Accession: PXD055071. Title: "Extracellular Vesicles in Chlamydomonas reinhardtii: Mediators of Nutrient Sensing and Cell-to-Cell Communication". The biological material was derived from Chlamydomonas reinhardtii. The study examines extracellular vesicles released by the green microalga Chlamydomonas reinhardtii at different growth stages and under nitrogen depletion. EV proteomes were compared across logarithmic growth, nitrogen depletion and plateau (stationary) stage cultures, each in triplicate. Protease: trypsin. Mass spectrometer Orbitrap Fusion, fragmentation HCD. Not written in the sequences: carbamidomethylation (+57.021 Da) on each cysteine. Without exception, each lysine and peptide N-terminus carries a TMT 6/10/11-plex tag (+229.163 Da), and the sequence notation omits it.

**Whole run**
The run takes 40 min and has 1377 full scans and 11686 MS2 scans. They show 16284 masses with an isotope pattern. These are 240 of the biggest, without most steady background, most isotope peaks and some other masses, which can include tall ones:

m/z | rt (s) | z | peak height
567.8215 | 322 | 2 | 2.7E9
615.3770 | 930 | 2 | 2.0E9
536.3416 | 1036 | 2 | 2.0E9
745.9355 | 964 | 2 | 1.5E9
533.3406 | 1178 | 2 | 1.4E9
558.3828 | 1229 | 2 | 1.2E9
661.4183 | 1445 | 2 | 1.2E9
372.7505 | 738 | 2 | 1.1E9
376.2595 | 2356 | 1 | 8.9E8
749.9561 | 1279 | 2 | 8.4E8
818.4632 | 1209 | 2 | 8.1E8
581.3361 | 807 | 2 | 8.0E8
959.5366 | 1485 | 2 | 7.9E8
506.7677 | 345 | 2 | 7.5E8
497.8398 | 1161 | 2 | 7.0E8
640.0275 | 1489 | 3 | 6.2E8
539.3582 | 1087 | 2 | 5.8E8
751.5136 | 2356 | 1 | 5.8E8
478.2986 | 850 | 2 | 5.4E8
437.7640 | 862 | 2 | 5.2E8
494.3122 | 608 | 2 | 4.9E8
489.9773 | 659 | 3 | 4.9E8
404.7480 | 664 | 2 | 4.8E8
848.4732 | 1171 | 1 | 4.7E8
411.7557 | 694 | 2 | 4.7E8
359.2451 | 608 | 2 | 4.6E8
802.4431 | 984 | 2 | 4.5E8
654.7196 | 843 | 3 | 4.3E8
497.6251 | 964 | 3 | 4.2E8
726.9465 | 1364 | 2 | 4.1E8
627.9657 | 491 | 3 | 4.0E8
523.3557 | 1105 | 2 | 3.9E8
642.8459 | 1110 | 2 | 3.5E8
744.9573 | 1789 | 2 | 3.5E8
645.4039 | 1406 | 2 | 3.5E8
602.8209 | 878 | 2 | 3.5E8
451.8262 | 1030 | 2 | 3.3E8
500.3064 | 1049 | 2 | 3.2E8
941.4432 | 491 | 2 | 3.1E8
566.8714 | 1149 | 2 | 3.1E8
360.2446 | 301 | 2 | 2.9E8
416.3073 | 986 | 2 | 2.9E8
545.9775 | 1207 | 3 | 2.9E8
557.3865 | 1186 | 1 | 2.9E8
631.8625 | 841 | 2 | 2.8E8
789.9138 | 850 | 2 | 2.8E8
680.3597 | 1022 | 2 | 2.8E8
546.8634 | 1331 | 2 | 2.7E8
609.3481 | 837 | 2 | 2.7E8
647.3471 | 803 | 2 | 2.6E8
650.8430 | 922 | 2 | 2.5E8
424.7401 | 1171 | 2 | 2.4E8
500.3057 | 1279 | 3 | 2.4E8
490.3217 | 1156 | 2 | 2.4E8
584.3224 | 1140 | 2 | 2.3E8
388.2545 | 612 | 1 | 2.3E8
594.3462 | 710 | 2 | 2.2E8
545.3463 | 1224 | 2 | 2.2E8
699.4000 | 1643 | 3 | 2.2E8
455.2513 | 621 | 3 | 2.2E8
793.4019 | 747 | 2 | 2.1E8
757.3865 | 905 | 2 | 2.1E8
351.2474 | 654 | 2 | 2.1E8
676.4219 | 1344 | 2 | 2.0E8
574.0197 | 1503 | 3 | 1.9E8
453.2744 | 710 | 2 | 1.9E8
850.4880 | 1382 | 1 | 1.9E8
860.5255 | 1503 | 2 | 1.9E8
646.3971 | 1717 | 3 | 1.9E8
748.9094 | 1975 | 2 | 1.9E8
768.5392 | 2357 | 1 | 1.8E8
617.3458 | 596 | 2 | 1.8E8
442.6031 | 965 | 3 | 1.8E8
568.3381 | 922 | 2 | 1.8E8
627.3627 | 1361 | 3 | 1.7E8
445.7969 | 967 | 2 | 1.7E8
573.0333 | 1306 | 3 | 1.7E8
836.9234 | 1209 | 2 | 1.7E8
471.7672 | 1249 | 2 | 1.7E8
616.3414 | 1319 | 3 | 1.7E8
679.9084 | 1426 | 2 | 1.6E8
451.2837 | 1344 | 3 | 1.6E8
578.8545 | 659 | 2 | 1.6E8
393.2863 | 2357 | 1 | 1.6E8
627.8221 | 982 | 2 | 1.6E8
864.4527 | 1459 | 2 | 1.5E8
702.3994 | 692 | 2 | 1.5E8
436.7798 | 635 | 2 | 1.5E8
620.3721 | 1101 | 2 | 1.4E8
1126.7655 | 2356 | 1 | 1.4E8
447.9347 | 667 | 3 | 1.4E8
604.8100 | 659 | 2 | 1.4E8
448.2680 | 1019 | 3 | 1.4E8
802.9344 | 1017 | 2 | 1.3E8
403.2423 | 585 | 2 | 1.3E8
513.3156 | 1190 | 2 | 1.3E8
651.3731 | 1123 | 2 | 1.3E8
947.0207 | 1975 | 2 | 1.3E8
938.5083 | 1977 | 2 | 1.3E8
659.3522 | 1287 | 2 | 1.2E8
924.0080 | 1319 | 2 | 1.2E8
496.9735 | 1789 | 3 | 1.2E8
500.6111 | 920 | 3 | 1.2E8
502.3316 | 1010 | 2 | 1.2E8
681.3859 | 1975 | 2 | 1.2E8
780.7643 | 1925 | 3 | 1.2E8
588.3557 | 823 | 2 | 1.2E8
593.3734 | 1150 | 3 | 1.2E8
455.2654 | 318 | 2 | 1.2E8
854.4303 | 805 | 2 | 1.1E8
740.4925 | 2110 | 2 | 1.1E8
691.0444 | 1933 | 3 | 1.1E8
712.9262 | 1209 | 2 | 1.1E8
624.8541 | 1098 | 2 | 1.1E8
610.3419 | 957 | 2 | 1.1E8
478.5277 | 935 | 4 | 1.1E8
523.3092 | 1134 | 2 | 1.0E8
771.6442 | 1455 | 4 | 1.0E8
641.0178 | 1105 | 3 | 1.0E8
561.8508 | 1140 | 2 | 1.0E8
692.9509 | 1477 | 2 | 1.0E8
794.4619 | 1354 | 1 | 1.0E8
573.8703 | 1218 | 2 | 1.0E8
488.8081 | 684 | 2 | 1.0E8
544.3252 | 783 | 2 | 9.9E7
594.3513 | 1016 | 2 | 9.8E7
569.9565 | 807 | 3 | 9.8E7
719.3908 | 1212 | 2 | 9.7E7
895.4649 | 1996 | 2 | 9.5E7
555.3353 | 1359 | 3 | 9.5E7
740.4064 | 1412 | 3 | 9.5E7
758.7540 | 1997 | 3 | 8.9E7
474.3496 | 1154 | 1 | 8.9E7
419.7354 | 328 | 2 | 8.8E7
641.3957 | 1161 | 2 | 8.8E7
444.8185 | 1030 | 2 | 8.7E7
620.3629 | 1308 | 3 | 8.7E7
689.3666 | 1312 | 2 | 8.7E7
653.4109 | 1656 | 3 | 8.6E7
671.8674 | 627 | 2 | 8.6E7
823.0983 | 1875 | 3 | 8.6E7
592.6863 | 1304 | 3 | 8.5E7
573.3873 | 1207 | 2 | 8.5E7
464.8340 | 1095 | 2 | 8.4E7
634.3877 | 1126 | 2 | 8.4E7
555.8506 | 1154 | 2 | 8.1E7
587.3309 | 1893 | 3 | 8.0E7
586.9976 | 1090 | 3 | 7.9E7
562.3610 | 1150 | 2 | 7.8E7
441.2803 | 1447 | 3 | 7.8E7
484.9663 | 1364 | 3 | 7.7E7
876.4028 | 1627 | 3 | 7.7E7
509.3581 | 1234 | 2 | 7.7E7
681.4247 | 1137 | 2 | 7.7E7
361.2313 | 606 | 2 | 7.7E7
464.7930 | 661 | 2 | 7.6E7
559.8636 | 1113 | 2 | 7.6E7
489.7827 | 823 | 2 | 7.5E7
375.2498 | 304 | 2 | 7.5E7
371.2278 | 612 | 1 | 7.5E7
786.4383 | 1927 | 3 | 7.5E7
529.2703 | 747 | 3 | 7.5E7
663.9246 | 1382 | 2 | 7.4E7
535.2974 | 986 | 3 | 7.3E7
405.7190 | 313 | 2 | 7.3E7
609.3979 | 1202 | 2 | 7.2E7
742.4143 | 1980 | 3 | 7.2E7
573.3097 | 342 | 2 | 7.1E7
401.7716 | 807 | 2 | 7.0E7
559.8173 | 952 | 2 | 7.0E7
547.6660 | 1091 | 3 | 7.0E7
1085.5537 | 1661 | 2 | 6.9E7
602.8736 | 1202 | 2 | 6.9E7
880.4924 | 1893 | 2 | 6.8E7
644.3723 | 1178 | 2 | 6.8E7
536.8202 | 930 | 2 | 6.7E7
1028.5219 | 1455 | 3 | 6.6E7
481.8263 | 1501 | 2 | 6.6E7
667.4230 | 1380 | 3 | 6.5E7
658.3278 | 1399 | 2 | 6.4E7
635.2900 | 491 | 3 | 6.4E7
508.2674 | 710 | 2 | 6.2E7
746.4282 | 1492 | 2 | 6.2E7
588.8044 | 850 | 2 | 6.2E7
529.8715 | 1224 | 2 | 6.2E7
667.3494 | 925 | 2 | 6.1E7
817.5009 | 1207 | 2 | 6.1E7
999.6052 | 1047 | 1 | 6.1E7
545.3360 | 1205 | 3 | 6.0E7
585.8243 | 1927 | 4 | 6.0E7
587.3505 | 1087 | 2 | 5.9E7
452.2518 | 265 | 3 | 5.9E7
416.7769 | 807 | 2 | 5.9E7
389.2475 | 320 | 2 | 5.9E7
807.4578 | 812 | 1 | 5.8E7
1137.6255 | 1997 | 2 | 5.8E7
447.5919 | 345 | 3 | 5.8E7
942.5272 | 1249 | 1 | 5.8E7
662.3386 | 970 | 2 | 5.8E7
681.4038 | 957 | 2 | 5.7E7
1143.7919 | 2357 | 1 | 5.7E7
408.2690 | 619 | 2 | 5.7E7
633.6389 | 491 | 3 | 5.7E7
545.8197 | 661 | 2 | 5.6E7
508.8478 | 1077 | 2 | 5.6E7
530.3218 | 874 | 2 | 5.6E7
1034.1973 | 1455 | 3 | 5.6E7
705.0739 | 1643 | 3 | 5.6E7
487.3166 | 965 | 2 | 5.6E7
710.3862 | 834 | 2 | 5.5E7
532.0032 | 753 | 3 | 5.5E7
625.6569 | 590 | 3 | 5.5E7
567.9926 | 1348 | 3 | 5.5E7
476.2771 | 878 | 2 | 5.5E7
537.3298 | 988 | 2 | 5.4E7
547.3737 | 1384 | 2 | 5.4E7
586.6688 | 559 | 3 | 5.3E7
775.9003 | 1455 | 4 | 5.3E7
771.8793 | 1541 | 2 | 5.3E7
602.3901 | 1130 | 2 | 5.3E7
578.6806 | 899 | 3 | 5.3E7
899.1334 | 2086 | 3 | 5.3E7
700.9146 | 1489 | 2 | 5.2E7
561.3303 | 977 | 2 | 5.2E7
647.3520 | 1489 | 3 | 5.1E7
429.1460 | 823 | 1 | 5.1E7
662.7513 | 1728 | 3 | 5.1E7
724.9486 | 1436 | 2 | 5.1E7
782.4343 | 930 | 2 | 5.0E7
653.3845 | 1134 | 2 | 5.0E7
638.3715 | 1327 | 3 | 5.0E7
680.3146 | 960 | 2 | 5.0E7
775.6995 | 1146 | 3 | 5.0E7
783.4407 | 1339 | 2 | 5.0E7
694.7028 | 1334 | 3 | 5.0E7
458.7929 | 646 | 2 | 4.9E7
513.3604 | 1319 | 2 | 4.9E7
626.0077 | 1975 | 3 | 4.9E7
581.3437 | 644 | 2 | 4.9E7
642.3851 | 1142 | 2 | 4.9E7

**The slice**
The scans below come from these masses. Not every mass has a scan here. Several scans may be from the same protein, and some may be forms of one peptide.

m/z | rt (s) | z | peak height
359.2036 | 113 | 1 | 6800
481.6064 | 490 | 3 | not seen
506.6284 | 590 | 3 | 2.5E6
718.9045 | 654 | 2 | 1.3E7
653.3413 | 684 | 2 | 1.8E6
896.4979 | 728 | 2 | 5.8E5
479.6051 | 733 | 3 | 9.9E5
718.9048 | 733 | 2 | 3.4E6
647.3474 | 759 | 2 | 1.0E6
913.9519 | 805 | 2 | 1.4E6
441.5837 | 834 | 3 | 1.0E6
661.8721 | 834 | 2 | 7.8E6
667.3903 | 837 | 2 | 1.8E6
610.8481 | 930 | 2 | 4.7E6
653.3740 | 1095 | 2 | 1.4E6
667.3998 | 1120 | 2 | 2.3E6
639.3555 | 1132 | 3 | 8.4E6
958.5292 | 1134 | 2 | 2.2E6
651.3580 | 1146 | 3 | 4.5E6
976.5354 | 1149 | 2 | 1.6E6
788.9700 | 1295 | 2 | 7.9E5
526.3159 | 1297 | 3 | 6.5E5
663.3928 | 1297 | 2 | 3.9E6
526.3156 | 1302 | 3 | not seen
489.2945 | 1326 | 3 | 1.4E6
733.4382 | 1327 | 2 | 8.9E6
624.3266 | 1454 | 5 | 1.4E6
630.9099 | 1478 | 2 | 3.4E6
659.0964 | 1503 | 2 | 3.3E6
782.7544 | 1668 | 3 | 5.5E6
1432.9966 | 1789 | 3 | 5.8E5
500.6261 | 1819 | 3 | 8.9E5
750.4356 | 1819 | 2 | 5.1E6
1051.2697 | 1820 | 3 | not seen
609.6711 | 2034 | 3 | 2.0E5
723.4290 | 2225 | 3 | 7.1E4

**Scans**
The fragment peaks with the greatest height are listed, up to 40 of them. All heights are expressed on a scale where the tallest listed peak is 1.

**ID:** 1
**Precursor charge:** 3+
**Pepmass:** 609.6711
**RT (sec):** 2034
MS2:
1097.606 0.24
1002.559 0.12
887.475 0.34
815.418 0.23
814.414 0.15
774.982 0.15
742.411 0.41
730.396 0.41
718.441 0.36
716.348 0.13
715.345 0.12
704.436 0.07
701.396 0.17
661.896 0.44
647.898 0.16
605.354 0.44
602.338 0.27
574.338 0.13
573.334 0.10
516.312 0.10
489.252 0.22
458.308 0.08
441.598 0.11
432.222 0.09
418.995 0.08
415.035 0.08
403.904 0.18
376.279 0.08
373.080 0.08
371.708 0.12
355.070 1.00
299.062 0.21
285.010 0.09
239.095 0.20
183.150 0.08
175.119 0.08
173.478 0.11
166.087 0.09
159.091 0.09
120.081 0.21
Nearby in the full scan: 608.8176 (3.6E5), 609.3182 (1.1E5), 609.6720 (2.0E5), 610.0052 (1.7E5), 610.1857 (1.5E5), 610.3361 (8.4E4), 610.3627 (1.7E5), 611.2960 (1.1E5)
Assigned peaks: 175.119 y1, 458.308 y4, 573.334 y5, 701.396 y6, 887.475 y7, 1097.606 y9, 489.252 b3, 602.338 b4, 730.396 b5, 574.338 a4, 159.091 immonium W
Rank 1: SN[Deamidated]GLQPLWQDVLAR
Match probability: 0.98
Runners-up: none

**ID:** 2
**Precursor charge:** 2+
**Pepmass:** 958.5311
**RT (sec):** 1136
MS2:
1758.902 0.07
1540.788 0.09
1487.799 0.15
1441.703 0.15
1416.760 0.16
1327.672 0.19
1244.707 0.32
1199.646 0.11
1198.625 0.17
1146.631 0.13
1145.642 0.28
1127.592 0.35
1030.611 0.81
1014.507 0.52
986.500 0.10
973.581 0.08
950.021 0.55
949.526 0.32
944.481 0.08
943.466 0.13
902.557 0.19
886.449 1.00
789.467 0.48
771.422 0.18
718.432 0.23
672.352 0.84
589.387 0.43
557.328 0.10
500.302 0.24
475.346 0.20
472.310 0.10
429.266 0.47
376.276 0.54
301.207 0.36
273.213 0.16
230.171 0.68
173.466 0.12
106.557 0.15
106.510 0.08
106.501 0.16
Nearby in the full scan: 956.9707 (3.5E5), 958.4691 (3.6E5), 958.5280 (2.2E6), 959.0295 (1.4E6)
Assigned peaks: 376.276 y1, 475.346 y2, 589.387 y3, 718.432 y4, 789.467 y5, 902.557 y6, 973.581 y7, 1030.611 y8, 1145.642 y9, 1244.707 y10, 1416.760 y12, 1487.799 y13, 301.207 b1, 429.266 b2, 500.302 b3, 557.328 b4, 672.352 b5, 771.422 b6, 886.449 b7, 943.466 b8, 1014.507 b9, 1127.592 b10, 1198.625 b11, 1327.672 b12, 1441.703 b13, 1540.788 b14, 273.213 a1, 472.310 a3, 949.526 p-H2O(2+), 950.021 p-NH3(2+), 230.171 tag ion
Rank 1: AQAGDVDGAIAENVK
Match probability: 0.99
Runners-up: none

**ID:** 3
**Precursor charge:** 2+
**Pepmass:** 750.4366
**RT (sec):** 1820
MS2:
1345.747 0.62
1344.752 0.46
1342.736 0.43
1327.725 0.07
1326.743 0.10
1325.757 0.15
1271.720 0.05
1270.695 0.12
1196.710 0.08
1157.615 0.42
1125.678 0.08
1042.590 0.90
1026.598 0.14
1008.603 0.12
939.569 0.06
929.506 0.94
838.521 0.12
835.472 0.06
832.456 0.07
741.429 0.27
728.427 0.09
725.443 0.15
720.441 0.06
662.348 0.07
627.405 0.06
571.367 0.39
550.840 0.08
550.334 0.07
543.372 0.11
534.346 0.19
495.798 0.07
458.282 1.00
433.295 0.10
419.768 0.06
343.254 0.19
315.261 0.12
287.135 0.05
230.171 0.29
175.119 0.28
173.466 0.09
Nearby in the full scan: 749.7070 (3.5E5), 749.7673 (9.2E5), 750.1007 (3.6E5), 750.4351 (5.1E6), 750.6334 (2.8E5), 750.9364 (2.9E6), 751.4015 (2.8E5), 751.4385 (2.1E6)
Assigned peaks: 175.119 y1, 662.348 y6, 832.456 y8, 929.506 y9, 1042.590 y10, 1157.615 y11, 343.254 b1, 458.282 b2, 571.367 b3, 725.443 b5, 838.521 b6, 939.569 b7, 1026.598 b8, 1125.678 b9, 1196.710 b10, 1325.757 b11, 287.135 y2-NH3, 1008.603 b8-H2O, 315.261 a1, 543.372 a3, 741.429 p-H2O(2+), 230.171 tag ion
Rank 1: LDLPGLTSVAER
Match probability: 0.99
Runners-up: none

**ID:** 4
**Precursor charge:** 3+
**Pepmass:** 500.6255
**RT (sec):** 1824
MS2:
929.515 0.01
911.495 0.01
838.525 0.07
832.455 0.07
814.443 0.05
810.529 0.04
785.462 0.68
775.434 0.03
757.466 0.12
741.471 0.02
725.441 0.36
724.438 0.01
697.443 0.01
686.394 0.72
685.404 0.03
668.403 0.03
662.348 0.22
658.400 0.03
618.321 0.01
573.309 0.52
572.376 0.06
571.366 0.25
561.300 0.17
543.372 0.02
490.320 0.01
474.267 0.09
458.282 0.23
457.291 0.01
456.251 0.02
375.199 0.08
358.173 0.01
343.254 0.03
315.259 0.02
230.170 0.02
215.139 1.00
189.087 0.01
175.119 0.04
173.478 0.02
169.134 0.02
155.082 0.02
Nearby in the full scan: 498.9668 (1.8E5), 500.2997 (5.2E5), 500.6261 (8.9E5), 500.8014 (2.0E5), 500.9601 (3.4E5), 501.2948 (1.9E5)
Same neutral mass as scan 3, in a different charge state and at about the same time. The peaks in common include that scan's b2, b3, b5, b6, y1, y6, y8 and y9.
Assigned peaks: 175.119 y1, 375.199 y3, 474.267 y4, 561.300 y5, 662.348 y6, 775.434 y7, 832.455 y8, 929.515 y9, 343.254 b1, 458.282 b2, 571.366 b3, 725.441 b5, 838.525 b6, 358.173 y3-NH3, 814.443 y8-H2O, 911.495 y9-H2O, 315.259 a1, 543.372 a3, 697.443 a5, 810.529 a6, 230.170 tag ion
Rank 1: LDLPGLTSVAER
Match probability: 0.99
Runners-up: none

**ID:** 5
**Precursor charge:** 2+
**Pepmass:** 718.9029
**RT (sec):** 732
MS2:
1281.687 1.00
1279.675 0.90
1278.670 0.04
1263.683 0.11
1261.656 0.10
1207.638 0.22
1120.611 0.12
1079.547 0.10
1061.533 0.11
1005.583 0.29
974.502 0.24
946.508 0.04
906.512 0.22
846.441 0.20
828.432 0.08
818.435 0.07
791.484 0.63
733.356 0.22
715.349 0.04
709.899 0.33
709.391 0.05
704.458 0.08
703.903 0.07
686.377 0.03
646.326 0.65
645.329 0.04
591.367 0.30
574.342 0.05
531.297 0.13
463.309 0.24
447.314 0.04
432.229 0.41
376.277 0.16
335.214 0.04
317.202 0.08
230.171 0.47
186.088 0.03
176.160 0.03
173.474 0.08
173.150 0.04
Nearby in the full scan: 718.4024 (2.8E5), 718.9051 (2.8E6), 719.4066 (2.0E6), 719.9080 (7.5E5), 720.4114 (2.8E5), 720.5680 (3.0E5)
Assigned peaks: 376.277 y1, 463.309 y2, 591.367 y3, 704.458 y4, 791.484 y5, 906.512 y6, 1005.583 y7, 1120.611 y8, 317.202 b1, 432.229 b2, 531.297 b3, 646.326 b4, 733.356 b5, 846.441 b6, 974.502 b7, 1061.533 b8, 574.342 y3-NH3, 715.349 b5-H2O, 828.432 b6-H2O, 946.508 a7, 709.899 p-H2O(2+), 230.171 tag ion
Rank 1: SDVN[Deamidated]SIQSK
Match probability: 0.99
Runners-up: none

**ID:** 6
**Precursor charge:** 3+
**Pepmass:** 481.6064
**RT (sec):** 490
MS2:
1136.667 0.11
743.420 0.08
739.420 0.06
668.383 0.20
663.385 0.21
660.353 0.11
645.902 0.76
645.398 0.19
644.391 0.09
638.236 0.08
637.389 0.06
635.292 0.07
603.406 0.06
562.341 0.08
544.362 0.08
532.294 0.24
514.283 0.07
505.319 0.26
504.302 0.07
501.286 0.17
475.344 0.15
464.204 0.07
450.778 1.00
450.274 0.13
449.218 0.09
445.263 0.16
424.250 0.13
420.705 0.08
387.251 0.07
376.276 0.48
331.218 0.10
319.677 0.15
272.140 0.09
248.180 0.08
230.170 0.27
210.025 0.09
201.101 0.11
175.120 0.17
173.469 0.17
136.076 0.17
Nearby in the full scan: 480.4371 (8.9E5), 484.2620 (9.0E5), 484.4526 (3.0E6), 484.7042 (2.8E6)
Assigned peaks: 376.276 y1, 475.344 y2, 603.406 y4, 424.250 b2, 319.677 b4(2+), 420.705 b6(2+), 449.218 b7(2+), 230.170 tag ion
Rank 1: GHVDSDGAVK
Match probability: 0.90
Runners-up: none

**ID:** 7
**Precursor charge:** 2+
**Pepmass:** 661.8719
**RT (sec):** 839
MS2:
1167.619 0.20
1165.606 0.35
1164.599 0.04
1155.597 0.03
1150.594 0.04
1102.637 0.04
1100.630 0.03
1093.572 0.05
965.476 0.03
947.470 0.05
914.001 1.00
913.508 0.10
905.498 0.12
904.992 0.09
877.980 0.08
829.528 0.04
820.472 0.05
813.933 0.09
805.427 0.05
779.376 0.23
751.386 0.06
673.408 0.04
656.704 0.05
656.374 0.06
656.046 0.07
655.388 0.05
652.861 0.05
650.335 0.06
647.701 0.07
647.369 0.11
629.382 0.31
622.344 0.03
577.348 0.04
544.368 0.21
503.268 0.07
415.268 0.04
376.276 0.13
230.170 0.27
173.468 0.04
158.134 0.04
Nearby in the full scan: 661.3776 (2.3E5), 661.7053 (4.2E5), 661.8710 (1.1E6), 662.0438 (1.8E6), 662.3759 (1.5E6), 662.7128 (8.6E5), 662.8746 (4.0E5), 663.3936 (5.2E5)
Assigned peaks: 376.276 y1, 544.368 y3, 673.408 y4, 820.472 y5, 503.268 b3, 650.335 b4, 779.376 b5, 947.470 b7, 655.388 y4-H2O, 656.374 y4-NH3, 622.344 a4, 751.386 a5, 652.861 p-H2O(2+), 230.170 tag ion
Rank 1: GSEFEPAK
Match probability: 0.98
Runners-up: none

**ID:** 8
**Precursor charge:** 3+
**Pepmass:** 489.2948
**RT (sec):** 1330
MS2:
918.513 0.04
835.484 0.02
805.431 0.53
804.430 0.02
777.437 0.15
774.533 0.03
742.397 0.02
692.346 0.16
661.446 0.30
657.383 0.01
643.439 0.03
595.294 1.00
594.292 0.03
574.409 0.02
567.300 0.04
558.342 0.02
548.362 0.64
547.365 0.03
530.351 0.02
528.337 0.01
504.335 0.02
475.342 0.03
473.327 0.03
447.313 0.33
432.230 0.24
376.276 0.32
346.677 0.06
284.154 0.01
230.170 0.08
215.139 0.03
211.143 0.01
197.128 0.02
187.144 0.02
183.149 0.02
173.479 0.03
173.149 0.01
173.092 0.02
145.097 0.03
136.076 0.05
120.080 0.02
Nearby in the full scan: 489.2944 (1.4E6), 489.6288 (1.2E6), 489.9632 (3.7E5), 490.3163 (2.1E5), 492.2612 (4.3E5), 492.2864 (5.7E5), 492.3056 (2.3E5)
Assigned peaks: 376.276 y1, 447.313 y2, 548.362 y3, 661.446 y4, 774.533 y5, 432.230 b2, 595.294 b3, 692.346 b4, 805.431 b5, 918.513 b6, 530.351 y3-H2O, 643.439 y4-H2O, 567.300 a3, 777.437 a5, 145.097 internal TA-CO, 173.092 internal TA, 183.149 internal PI-CO, 187.144 internal IT-CO, 197.128 internal IT-H2O, 211.143 internal PI, 215.139 internal IT, 136.076 immonium Y, 230.170 tag ion
Rank 1: SDYPIITAK
Match probability: 0.99
Runners-up: none

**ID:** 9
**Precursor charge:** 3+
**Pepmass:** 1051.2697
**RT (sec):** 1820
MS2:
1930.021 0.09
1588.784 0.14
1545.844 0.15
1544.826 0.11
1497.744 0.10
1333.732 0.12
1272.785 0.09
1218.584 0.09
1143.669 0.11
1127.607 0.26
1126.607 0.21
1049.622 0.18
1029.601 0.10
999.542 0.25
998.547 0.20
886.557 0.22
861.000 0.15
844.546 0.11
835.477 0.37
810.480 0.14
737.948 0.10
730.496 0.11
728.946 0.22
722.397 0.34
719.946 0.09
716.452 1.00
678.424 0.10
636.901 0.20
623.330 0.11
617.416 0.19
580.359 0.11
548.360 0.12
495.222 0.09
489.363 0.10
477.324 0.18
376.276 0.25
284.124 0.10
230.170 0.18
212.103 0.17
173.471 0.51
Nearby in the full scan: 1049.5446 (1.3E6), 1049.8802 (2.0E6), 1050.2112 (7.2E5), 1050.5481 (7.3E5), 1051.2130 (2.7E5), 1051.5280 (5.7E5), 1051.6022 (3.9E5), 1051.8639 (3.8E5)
Assigned peaks: 376.276 y1, 489.363 y2, 617.416 y4, 730.496 y5, 844.546 y6, 1143.669 y9, 580.359 b7(2+), 1272.785 b8, 636.901 b8(2+), 737.948 b10(2+), 678.424 b9-H2O(2+), 728.946 b10-H2O(2+), 810.480 b11-H2O(2+), 861.000 b12-H2O(2+), 230.170 tag ion
Rank 1: KDLTATALTTYTAAQNNANLGALK
Match probability: 0.90
Runners-up: none

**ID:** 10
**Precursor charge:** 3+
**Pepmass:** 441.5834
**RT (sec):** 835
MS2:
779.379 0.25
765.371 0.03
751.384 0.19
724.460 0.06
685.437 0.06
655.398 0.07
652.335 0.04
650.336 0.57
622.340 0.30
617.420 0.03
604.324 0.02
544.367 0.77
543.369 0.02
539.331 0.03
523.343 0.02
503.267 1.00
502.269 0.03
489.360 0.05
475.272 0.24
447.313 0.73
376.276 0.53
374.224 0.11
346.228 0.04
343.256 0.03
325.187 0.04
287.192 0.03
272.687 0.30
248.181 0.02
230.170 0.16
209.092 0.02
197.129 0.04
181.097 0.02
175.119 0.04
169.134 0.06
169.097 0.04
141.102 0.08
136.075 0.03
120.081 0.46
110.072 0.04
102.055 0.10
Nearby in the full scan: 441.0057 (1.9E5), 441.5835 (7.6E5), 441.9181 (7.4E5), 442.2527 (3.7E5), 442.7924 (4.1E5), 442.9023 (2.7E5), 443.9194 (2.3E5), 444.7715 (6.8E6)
Same neutral mass as scan 7, in a different charge state and at about the same time. The peaks in common include scan 7's b3, b4, b5, y1 and y3.
Assigned peaks: 376.276 y1, 447.313 y2, 544.367 y3, 272.687 y3(2+), 287.192 b1, 374.224 b2, 503.267 b3, 650.336 b4, 779.379 b5, 655.398 y4-H2O, 346.228 a2, 622.340 a4, 751.384 a5, 141.102 internal PA-CO, 169.097 internal PA, 102.055 immonium E, 120.081 immonium F, 230.170 tag ion
Rank 1: GSEFEPAK
Match probability: 0.99
Runners-up: none

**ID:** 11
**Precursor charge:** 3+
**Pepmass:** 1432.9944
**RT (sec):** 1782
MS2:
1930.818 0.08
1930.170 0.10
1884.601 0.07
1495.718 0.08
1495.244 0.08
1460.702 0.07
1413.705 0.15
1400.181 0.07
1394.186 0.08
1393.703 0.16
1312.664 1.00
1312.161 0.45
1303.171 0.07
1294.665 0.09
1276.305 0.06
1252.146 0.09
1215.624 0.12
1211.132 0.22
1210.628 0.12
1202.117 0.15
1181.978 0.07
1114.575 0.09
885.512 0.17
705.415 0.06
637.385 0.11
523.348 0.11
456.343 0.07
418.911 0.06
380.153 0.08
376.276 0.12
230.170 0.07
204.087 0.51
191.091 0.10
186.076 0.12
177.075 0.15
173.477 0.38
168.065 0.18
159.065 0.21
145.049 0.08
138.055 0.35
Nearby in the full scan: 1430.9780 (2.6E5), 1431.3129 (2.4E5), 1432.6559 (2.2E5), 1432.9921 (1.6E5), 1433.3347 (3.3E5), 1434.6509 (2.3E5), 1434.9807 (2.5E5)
Assigned peaks: no ion series assigned
Rank 1: unknown

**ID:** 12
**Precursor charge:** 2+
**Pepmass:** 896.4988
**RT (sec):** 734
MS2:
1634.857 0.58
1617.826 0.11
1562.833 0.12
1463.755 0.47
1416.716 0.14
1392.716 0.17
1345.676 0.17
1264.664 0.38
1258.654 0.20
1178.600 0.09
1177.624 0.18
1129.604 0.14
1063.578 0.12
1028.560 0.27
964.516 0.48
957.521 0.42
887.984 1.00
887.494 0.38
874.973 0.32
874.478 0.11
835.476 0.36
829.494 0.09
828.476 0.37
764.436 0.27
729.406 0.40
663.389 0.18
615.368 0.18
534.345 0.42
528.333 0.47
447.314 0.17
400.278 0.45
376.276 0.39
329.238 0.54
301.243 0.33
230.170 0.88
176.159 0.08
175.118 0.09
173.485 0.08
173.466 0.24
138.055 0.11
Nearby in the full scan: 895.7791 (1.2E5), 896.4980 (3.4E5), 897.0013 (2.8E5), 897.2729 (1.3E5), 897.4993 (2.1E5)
Assigned peaks: 376.276 y1, 447.314 y2, 534.345 y3, 663.389 y4, 764.436 y5, 835.476 y6, 964.516 y7, 1063.578 y8, 1177.624 y9, 1264.664 y10, 1392.716 y11, 1463.755 y12, 329.238 b1, 400.278 b2, 528.333 b3, 615.368 b4, 729.406 b5, 828.476 b6, 957.521 b7, 1028.560 b8, 1129.604 b9, 1258.654 b10, 1345.676 b11, 1416.716 b12, 301.243 a1, 887.494 p-H2O(2+), 887.984 p-NH3(2+), 230.170 tag ion
Rank 1: VAQSNVEATESAK
Match probability: 0.99
Runners-up: none

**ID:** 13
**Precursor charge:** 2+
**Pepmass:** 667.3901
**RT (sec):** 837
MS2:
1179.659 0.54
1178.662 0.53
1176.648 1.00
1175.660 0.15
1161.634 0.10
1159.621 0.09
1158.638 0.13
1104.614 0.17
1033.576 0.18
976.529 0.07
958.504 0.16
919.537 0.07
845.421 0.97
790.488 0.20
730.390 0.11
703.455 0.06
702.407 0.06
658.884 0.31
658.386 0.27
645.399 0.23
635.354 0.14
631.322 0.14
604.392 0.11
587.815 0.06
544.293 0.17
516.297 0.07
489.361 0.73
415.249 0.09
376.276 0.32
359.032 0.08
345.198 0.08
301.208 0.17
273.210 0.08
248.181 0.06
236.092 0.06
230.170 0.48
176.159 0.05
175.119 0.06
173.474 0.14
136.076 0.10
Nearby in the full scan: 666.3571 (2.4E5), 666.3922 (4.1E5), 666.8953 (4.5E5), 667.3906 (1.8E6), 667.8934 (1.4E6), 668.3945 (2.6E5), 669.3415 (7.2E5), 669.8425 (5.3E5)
Assigned peaks: 376.276 y1, 489.361 y2, 604.392 y3, 703.455 y4, 790.488 y5, 919.537 y6, 1033.576 y7, 301.208 b1, 415.249 b2, 544.293 b3, 631.322 b4, 730.390 b5, 845.421 b6, 958.504 b7, 273.210 a1, 516.297 a3, 658.386 p-H2O(2+), 658.884 p-NH3(2+), 230.170 tag ion
Rank 1: ANESVDIK
Match probability: 0.99
Runners-up: none

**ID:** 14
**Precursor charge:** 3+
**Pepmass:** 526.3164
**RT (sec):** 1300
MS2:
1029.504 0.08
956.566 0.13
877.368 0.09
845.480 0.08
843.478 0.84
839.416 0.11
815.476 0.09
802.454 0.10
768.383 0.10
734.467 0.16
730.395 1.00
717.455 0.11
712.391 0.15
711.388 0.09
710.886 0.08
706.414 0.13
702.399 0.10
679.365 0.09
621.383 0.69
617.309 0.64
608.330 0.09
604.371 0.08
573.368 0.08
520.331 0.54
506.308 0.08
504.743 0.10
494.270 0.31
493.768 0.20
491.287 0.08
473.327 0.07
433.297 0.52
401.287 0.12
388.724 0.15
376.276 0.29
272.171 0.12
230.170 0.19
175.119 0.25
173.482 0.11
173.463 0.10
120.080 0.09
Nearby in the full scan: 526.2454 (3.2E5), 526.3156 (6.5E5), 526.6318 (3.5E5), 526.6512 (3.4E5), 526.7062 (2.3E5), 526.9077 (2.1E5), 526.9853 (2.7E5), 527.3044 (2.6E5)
Assigned peaks: 376.276 y1, 433.297 y2, 520.331 y3, 621.383 y4, 734.467 y5, 617.309 b4, 730.395 b5, 843.478 b6, 956.566 b7, 712.391 b5-H2O, 702.399 a5, 230.170 tag ion
Rank 1: SQGDLLLTSGK
Match probability: 0.99
Runners-up: none

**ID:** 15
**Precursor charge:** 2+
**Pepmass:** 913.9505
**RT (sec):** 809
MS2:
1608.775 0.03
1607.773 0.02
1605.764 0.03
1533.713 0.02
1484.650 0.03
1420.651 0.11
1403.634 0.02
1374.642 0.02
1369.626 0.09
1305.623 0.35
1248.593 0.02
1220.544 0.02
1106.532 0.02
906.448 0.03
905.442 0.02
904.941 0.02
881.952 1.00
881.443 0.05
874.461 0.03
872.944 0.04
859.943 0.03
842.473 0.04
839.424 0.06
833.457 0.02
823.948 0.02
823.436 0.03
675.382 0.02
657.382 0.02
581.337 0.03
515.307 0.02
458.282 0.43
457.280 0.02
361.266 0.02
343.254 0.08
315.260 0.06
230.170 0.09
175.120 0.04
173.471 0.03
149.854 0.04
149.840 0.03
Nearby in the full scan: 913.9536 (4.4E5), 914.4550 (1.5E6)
Assigned peaks: no ion series assigned
Rank 1: unassigned

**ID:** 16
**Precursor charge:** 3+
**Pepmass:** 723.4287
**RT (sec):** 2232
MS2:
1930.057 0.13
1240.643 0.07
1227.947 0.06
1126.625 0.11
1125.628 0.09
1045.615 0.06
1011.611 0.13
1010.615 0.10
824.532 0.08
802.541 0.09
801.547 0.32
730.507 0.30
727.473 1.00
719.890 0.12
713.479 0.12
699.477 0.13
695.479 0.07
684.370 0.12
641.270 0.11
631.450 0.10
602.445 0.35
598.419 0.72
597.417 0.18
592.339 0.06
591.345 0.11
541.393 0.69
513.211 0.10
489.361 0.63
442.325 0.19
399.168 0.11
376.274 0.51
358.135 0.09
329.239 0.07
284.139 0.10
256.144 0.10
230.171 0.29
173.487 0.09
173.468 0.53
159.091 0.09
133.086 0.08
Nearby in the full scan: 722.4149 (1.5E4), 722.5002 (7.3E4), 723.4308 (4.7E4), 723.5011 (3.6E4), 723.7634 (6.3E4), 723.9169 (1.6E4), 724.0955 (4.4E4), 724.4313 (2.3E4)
Assigned peaks: 376.274 y1, 489.361 y2, 602.445 y3, 730.507 y4, 801.547 y5, 329.239 b1, 442.325 b2, 541.393 b3, 727.473 b4, 824.532 b5, 1010.615 b6, 1125.628 b7, 713.479 y4-NH3, 699.477 a4, 256.144 internal WP-CO, 284.139 internal WP, 358.135 internal N[Deamidated]NQ, 399.168 internal PWN[Deamidated], 513.211 internal PWN[Deamidated]N, 641.270 internal PWN[Deamidated]NQ, 159.091 immonium W, 230.171 tag ion, 1126.625 b7+i
Rank 1: VLVWPWN[Deamidated]NQAQLLK
Match probability: 0.80
Runners-up: VLVWPWNN[Deamidated]QAQLLK, probability 0.05; anything else, probability 0.15

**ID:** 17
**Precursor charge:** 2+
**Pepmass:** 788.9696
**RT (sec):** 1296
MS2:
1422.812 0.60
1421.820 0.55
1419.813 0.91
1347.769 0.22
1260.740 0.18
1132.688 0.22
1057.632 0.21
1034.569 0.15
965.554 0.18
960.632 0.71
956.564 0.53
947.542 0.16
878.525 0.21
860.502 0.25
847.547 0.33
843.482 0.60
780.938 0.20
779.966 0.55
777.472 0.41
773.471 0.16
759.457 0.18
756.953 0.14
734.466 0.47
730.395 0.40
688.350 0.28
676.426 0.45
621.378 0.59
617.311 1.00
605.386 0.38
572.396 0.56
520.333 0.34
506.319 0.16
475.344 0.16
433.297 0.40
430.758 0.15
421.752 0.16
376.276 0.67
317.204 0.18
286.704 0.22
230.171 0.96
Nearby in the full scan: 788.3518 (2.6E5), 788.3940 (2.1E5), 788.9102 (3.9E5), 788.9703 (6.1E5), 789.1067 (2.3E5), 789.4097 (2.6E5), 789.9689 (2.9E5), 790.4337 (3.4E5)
Same neutral mass as scan 14, at another charge and at about the same time. Recurring here: that scan's b5, b6, b7, y1, y2, y3, y4 and y5.
Assigned peaks: 376.276 y1, 433.297 y2, 520.333 y3, 621.378 y4, 734.466 y5, 847.547 y6, 960.632 y7, 1132.688 y9, 1260.740 y10, 317.204 b1, 617.311 b4, 730.395 b5, 843.482 b6, 956.564 b7, 779.966 p-H2O(2+), 230.171 tag ion
Rank 1: SQGDLLLTSGK
Match probability: 0.99
Runners-up: none

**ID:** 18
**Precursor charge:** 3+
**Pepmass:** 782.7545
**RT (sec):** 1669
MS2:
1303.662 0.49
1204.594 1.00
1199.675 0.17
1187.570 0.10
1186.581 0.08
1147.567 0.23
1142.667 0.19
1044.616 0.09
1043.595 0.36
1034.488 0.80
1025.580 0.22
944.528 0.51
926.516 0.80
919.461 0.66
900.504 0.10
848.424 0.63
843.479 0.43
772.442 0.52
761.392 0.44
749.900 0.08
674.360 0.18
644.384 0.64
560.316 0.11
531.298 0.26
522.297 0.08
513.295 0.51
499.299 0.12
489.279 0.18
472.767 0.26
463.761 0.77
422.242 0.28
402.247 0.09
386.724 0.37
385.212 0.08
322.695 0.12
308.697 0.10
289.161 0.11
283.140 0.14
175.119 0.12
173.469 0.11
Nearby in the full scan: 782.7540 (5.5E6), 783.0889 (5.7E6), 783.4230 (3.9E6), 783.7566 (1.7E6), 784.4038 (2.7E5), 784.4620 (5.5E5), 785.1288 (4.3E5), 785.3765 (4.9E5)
Assigned peaks: 175.119 y1, 289.161 y2, 402.247 y3, 489.279 y4, 560.316 y5, 674.360 y6, 761.392 y7, 848.424 y8, 919.461 y9, 1034.488 y10, 1147.567 y11, 1204.594 y12, 1303.662 y13, 531.298 b3, 644.384 b4, 772.442 b5, 843.479 b6, 944.528 b7, 1043.595 b8, 1142.667 b9, 1199.675 b10, 1186.581 y12-H2O, 1187.570 y12-NH3, 926.516 b7-H2O, 1025.580 b8-H2O, 385.212 internal VGLD
Rank 1: VDSIQATVVGLDASSNASINR
Match probability: 0.99
Runners-up: none

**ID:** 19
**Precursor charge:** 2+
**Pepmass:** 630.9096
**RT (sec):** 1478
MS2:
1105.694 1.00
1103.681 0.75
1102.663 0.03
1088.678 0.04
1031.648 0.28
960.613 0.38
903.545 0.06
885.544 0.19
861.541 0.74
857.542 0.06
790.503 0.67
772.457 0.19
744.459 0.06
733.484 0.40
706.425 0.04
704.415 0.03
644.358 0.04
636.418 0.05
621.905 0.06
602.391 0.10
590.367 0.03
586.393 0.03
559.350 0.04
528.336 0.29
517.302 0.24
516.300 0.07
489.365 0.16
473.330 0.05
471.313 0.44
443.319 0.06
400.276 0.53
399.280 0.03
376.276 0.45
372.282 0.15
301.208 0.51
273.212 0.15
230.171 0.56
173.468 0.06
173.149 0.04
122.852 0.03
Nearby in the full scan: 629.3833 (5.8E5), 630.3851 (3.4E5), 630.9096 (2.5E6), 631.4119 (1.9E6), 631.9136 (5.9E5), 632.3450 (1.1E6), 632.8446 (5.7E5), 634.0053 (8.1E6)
Assigned peaks: 376.276 y1, 489.365 y2, 733.484 y4, 790.503 y5, 861.541 y6, 960.613 y7, 301.208 b1, 400.276 b2, 471.313 b3, 528.336 b4, 772.457 b6, 885.544 b7, 273.212 a1, 372.282 a2, 443.319 a3, 744.459 a6, 857.542 a7, 621.905 p-H2O(2+), 230.171 tag ion
Rank 1: AVAGPFLK
Match probability: 0.99
Runners-up: none

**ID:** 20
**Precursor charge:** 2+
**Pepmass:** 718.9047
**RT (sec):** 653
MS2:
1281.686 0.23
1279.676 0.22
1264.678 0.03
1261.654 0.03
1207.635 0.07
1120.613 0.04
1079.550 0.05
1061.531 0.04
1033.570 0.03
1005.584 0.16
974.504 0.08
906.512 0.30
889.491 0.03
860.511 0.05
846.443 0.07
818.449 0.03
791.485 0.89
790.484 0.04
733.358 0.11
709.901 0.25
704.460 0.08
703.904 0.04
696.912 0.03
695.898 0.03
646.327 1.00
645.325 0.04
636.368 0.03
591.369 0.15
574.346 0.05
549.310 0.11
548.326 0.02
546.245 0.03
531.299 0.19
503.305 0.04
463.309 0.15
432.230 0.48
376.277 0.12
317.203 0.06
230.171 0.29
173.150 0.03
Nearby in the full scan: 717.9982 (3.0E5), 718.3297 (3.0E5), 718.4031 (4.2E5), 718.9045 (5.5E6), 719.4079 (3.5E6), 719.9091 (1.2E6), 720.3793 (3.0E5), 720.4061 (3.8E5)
The same precursor as scan 5. Shared peaks include that scan's b8, y1, y2, y3, y5, y6, y7 and y8.
Assigned peaks: 376.277 y1, 463.309 y2, 591.369 y3, 791.485 y5, 906.512 y6, 1005.584 y7, 1120.613 y8, 317.203 b1, 432.230 b2, 531.299 b3, 646.327 b4, 733.358 b5, 846.443 b6, 974.504 b7, 1061.531 b8, 574.346 y3-NH3, 889.491 y6-NH3, 503.305 a3, 818.449 a6, 709.901 p-H2O(2+), 230.171 tag ion
Rank 1: SDVN[Deamidated]SIQSK
Match probability: 0.99
Runners-up: none

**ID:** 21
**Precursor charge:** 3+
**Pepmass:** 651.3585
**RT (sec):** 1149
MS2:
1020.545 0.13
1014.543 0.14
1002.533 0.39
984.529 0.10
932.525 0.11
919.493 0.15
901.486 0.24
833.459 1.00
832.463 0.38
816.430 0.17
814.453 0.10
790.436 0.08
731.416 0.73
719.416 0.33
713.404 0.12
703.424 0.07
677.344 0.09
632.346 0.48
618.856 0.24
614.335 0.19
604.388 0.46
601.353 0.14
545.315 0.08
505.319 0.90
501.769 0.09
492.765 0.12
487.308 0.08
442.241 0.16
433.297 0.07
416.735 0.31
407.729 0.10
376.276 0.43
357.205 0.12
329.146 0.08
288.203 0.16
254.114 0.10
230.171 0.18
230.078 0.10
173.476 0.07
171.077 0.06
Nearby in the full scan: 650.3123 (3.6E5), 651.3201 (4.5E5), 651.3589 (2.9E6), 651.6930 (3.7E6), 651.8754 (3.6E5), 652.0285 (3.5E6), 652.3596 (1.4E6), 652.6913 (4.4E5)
Assigned peaks: 376.276 y1, 505.319 y2, 604.388 y3, 719.416 y4, 833.459 y5, 932.525 y6, 545.315 b3, 632.346 b4, 731.416 b5, 832.463 b6, 919.493 b7, 1020.545 b8, 487.308 y2-H2O, 816.430 y5-NH3, 614.335 b4-H2O, 713.404 b5-H2O, 814.453 b6-H2O, 901.486 b7-H2O, 1002.533 b8-H2O, 703.424 a5, 230.078 internal ND, 329.146 internal VND, 230.171 tag ion
Rank 1: EVSSVTSTVNDVEK
Match probability: 0.99
Runners-up: none

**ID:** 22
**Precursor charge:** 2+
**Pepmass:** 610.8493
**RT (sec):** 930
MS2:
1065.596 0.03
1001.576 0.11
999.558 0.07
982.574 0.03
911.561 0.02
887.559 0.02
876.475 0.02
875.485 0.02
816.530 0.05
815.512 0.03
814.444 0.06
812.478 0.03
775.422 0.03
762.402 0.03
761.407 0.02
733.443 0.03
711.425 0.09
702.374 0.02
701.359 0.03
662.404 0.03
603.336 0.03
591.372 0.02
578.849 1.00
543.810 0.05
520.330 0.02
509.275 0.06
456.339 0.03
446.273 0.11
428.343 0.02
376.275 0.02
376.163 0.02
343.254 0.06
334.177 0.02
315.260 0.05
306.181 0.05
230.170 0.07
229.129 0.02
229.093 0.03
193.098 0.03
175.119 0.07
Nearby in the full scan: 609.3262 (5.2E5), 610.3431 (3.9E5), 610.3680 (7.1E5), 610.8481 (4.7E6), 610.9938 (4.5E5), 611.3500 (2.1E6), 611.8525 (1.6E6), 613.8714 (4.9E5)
Assigned peaks: 175.119 y1, 446.273 y4, 343.254 b1, 456.339 b2, 775.422 b5, 876.475 b6, 229.129 y2-NH3, 701.359 y7-CH4SO, 814.444 y8-CH4SO, 711.425 b5-CH4SO, 812.478 b6-CH4SO, 982.574 b8-CH4SO, 315.260 a1, 428.343 a2, 578.849 p-CH4SO(2+), 230.170 tag ion
Rank 1: LLM[Oxidation]GDTVAR
Match probability: 0.99
Runners-up: none

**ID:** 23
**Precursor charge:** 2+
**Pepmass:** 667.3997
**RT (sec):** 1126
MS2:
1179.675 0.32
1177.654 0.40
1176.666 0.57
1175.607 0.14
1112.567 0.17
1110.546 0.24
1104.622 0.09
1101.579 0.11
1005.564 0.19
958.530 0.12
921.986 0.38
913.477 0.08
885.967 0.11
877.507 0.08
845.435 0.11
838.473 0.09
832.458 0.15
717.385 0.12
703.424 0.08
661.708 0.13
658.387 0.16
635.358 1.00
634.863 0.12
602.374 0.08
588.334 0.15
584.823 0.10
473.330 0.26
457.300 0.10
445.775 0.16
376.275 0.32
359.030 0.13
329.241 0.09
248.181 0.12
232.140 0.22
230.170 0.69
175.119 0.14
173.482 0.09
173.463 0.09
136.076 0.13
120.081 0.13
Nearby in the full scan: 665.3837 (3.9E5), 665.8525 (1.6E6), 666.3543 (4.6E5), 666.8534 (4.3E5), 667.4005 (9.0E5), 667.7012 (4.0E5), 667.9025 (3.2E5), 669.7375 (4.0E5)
Assigned peaks: 376.275 y1, 877.507 y5, 1005.564 y6, 329.241 b1, 457.300 b2, 588.334 b3, 717.385 b4, 845.435 b5, 958.530 b6, 230.170 tag ion
Rank 1: VQMEQLK
Match probability: 0.99
Runners-up: none

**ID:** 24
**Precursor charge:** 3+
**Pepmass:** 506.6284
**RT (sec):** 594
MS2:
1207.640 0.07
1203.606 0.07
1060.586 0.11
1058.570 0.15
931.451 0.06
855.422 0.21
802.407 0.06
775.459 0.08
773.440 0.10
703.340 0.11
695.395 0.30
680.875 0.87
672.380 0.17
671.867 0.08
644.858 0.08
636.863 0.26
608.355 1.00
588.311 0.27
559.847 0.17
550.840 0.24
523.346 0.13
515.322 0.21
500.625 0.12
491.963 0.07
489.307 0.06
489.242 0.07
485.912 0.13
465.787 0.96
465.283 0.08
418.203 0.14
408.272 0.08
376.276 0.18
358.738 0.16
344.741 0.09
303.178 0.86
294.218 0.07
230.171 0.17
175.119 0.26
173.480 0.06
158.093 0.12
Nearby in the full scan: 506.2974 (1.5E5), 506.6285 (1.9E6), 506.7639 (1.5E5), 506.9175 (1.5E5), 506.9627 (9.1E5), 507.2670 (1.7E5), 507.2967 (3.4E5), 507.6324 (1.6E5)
Assigned peaks: 175.119 y1, 303.178 y2, 703.340 y6, 802.407 y7, 931.451 y8, 294.218 b1(2+), 358.738 b2(2+), 408.272 b3(2+), 608.355 b7(2+), 672.380 b8(2+), 158.093 y1-NH3, 500.625 p-H2O(3+), 230.171 tag ion
Rank 1: KEVEAAEQR
Match probability: 0.75
Runners-up: anything else, probability 0.25

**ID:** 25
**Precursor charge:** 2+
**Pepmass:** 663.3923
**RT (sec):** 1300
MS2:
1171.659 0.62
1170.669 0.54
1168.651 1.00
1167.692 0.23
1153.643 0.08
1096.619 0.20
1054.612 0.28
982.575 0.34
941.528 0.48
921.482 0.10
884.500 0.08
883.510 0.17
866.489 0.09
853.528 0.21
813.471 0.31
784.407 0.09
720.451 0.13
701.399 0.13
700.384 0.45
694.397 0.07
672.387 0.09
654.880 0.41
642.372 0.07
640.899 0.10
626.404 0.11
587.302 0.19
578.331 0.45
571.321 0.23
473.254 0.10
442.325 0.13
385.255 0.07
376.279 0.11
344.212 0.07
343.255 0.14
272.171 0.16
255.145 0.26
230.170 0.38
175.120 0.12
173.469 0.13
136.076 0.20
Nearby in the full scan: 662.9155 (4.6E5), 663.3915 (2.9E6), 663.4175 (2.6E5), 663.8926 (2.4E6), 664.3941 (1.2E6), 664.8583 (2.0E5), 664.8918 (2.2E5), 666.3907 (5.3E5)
Assigned peaks: 175.120 y1, 272.171 y2, 385.255 y3, 626.404 y5, 853.528 y7, 982.575 y8, 344.212 b1, 473.254 b2, 587.302 b3, 700.384 b4, 813.471 b5, 941.528 b6, 1054.612 b7, 255.145 y2-NH3, 672.387 a4, 654.880 p-NH3(2+), 230.170 tag ion
Rank 1: NENIIQLPR
Match probability: 0.99
Runners-up: none

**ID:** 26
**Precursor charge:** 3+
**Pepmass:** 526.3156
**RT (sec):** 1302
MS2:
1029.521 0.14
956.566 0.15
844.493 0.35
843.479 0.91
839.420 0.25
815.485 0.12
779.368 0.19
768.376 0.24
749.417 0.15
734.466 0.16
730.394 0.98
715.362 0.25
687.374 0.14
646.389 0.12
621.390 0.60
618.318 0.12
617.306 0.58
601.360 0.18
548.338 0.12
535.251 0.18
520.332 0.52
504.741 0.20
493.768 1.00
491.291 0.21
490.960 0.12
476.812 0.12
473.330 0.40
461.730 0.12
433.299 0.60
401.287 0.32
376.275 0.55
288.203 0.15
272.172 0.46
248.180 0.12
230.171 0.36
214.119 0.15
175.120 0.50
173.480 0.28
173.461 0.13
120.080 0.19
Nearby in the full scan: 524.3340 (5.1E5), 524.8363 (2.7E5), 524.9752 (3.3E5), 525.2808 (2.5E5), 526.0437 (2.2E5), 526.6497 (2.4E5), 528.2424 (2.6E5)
Same neutral mass as scan 17, at another charge and at about the same time. Shared peaks include that scan's b4, b5, b6, b7, y1, y2, y3 and y5.
Assigned peaks: 376.275 y1, 433.299 y2, 520.332 y3, 734.466 y5, 617.306 b4, 730.394 b5, 843.479 b6, 956.566 b7, 815.485 a6, 230.171 tag ion
Rank 1: SQGDLLLTSGK
Match probability: 0.99
Runners-up: none

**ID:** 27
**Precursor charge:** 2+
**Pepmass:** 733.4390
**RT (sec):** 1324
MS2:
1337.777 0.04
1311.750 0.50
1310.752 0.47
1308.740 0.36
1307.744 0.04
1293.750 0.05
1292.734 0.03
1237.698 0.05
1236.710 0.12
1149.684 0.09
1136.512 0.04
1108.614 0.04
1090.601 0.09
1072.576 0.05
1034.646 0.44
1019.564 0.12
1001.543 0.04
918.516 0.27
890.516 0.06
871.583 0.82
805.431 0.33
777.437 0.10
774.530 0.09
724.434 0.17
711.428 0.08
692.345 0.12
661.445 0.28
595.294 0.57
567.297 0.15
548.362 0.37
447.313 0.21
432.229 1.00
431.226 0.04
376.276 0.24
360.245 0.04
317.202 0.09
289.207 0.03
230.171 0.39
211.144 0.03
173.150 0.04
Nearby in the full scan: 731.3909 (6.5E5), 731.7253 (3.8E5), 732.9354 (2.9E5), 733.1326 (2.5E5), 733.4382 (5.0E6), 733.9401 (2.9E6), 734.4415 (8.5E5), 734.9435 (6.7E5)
Same neutral mass as scan 8, in a different charge state and at about the same time. The peaks in common include that scan's b4, b5, b6, y1, y2, y3, y4 and y5.
Assigned peaks: 376.276 y1, 447.313 y2, 548.362 y3, 661.445 y4, 774.530 y5, 871.583 y6, 1034.646 y7, 1149.684 y8, 317.202 b1, 432.229 b2, 595.294 b3, 692.345 b4, 805.431 b5, 918.516 b6, 1019.564 b7, 1090.601 b8, 1001.543 b7-H2O, 289.207 a1, 567.297 a3, 777.437 a5, 890.516 a6, 724.434 p-H2O(2+), 211.144 internal PI, 230.171 tag ion
Rank 1: SDYPIITAK
Match probability: 0.99
Runners-up: none

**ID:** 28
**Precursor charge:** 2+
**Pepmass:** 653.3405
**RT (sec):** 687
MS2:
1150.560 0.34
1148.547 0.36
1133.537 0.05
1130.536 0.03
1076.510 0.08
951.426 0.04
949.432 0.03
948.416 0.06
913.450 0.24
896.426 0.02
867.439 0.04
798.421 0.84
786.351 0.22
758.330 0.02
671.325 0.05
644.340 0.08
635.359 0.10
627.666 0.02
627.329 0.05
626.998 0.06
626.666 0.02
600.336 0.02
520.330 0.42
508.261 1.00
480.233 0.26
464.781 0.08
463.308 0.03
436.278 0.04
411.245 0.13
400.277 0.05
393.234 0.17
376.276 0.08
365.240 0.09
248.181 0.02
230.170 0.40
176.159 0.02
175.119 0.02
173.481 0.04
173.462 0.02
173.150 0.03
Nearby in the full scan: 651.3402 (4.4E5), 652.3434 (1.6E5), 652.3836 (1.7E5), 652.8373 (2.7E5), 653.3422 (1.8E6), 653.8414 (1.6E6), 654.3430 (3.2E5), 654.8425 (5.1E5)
Assigned peaks: no ion series assigned
Rank 1: no confident match

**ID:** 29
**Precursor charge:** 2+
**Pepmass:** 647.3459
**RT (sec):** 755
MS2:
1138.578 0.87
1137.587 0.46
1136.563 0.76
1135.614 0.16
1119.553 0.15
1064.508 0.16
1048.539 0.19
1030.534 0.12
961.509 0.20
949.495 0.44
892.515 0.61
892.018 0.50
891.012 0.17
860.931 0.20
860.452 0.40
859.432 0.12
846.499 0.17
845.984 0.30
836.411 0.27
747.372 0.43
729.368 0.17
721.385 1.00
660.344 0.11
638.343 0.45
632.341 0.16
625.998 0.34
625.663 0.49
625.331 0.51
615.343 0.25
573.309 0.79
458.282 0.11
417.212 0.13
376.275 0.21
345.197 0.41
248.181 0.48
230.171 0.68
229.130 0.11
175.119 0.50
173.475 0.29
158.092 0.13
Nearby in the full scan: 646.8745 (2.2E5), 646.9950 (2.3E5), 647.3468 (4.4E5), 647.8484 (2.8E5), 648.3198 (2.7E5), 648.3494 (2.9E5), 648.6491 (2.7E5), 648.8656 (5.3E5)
Assigned peaks: 175.119 y1, 721.385 y7, 836.411 y8, 949.495 y9, 345.197 b1, 458.282 b2, 573.309 b3, 660.344 b4, 747.372 b5, 860.452 b6, 961.509 b7, 1048.539 b8, 158.092 y1-NH3, 229.130 y2-NH3, 417.212 y4-NH3, 729.368 b5-H2O, 1030.534 b8-H2O, 638.343 p-H2O(2+), 230.171 tag ion
Rank 1: DLDSSITSAR
Match probability: 0.99
Runners-up: none

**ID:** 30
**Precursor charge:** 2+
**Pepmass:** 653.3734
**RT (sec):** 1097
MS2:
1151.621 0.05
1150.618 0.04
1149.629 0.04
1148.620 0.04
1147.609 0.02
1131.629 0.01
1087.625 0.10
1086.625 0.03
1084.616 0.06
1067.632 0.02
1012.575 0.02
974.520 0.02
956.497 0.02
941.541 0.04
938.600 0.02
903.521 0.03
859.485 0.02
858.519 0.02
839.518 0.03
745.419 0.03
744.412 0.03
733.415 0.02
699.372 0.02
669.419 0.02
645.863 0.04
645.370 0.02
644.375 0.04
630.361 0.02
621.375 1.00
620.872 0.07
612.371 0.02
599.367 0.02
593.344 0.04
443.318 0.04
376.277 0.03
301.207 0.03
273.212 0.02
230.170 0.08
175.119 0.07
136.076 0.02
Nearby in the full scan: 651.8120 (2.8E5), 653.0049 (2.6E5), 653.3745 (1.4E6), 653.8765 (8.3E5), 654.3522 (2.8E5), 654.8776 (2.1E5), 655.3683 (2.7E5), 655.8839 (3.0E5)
Assigned peaks: 175.119 y1, 644.375 y6, 745.419 y7, 301.207 b1, 733.415 b5, 903.521 b7, 1131.629 b9, 941.541 y9-CH4SO, 839.518 b7-CH4SO, 1067.632 b9-CH4SO, 273.212 a1, 621.375 p-CH4SO(2+), 230.170 tag ion
Rank 1: AM[Oxidation]ITALGVER
Match probability: 0.90
Runners-up: none

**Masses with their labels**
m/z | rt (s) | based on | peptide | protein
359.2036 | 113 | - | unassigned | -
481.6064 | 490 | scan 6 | GHVDSDGAVK | Uncharacterized protein (A0A2K3DQR9)
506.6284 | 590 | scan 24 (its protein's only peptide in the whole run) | KEVEAAEQR (uncertain) | Uncharacterized protein (A8IA60), if the peptide is right (rests on one peptide)
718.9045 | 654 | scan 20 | SDVN[Deamidated]SIQSK | Uncharacterized protein (A0A2K3DQR9)
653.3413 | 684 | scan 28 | unassigned | -
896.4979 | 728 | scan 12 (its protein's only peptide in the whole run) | VAQSNVEATESAK | Uncharacterized protein (A0A2K3DVQ5) (rests on one peptide)
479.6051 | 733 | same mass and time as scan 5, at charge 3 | SDVN[Deamidated]SIQSK | Uncharacterized protein (A0A2K3DQR9)
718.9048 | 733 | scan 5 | SDVN[Deamidated]SIQSK | Uncharacterized protein (A0A2K3DQR9)
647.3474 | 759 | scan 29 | DLDSSITSAR | Uncharacterized protein (A0A2K3DQR9)
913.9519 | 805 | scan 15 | unassigned | -
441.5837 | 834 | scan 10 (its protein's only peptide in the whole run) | GSEFEPAK | Nudix hydrolase domain-containing protein (A0A2K3D649) (rests on one peptide)
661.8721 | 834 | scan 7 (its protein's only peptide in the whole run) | GSEFEPAK | Nudix hydrolase domain-containing protein (A0A2K3D649) (rests on one peptide)
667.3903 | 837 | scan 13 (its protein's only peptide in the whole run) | ANESVDIK | NADH:ubiquinone reductase (non-electrogenic) (A0A2K3CNE3) (rests on one peptide)
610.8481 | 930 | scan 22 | LLM[Oxidation]GDTVAR | PhoD-like phosphatase domain-containing protein (A0A2K3E7N7)
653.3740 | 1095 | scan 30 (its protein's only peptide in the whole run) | AM[Oxidation]ITALGVER | EGF-like domain-containing protein (A0A2K3CWF9) (rests on one peptide)
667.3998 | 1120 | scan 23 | VQMEQLK | beta-CA2
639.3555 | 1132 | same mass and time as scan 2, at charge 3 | AQAGDVDGAIAENVK | beta-CA2
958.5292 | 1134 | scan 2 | AQAGDVDGAIAENVK | beta-CA2
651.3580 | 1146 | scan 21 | EVSSVTSTVNDVEK | Uncharacterized protein (A0A2K3DQR9)
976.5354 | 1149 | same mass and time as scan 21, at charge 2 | EVSSVTSTVNDVEK | Uncharacterized protein (A0A2K3DQR9)
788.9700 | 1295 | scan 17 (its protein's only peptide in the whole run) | SQGDLLLTSGK | CHLREDRAFT_128420 (rests on one peptide)
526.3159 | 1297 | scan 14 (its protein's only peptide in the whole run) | SQGDLLLTSGK | CHLREDRAFT_128420 (rests on one peptide)
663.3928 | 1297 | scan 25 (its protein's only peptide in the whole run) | NENIIQLPR | glutamine--tRNA ligase (A0A2K3CXL9) (rests on one peptide)
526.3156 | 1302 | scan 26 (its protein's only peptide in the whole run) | SQGDLLLTSGK | CHLREDRAFT_128420 (rests on one peptide)
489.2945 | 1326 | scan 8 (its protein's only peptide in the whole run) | SDYPIITAK | NAD(P)H dehydrogenase (quinone) (Q19VH5) (rests on one peptide)
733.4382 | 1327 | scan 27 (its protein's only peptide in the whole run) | SDYPIITAK | NAD(P)H dehydrogenase (quinone) (Q19VH5) (rests on one peptide)
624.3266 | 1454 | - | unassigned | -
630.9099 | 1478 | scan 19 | AVAGPFLK | PhoD-like phosphatase domain-containing protein (A0A2K3E7N7)
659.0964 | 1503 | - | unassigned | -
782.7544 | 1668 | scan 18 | VDSIQATVVGLDASSNASINR | Uncharacterized protein (A0A2K3DQR9)
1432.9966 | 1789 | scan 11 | unassigned | -
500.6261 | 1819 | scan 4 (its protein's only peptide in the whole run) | LDLPGLTSVAER | LciB (rests on one peptide)
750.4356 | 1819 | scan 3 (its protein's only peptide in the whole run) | LDLPGLTSVAER | LciB (rests on one peptide)
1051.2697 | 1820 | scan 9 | KDLTATALTTYTAAQNNANLGALK | Uncharacterized protein (A0A2K3DQR9)
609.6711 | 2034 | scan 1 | SN[Deamidated]GLQPLWQDVLAR | PhoD-like phosphatase domain-containing protein (A0A2K3E7N7)
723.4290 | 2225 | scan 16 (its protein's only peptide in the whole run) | VLVWPWN[Deamidated]NQAQLLK (uncertain) | Peptidase M11 gametolysin domain-containing protein (A8J363) (rests on one peptide)

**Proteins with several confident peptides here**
- Scans 1, 19 and 22: 3 peptides of PhoD-like phosphatase domain-containing protein (CHLRE_01g045150v5, A0A2K3E7N7). These scans cover residues 32-39, 174-187 and 540-548 of its 634 residues.
- Scans 2 and 23: 2 peptides of Carbonic anhydrase (beta-CA2, Q39590). These scans cover residues 214-235 of its 267 residues.
- Scans 5, 6, 9, 18, 20, 21 and 29: 6 peptides of Uncharacterized protein (CHLRE_06g298500v5, A0A2K3DQR9). These scans cover residues 223-232, 381-401, 481-504, 602-615, 626-634 and 916-925 of its 1019 residues.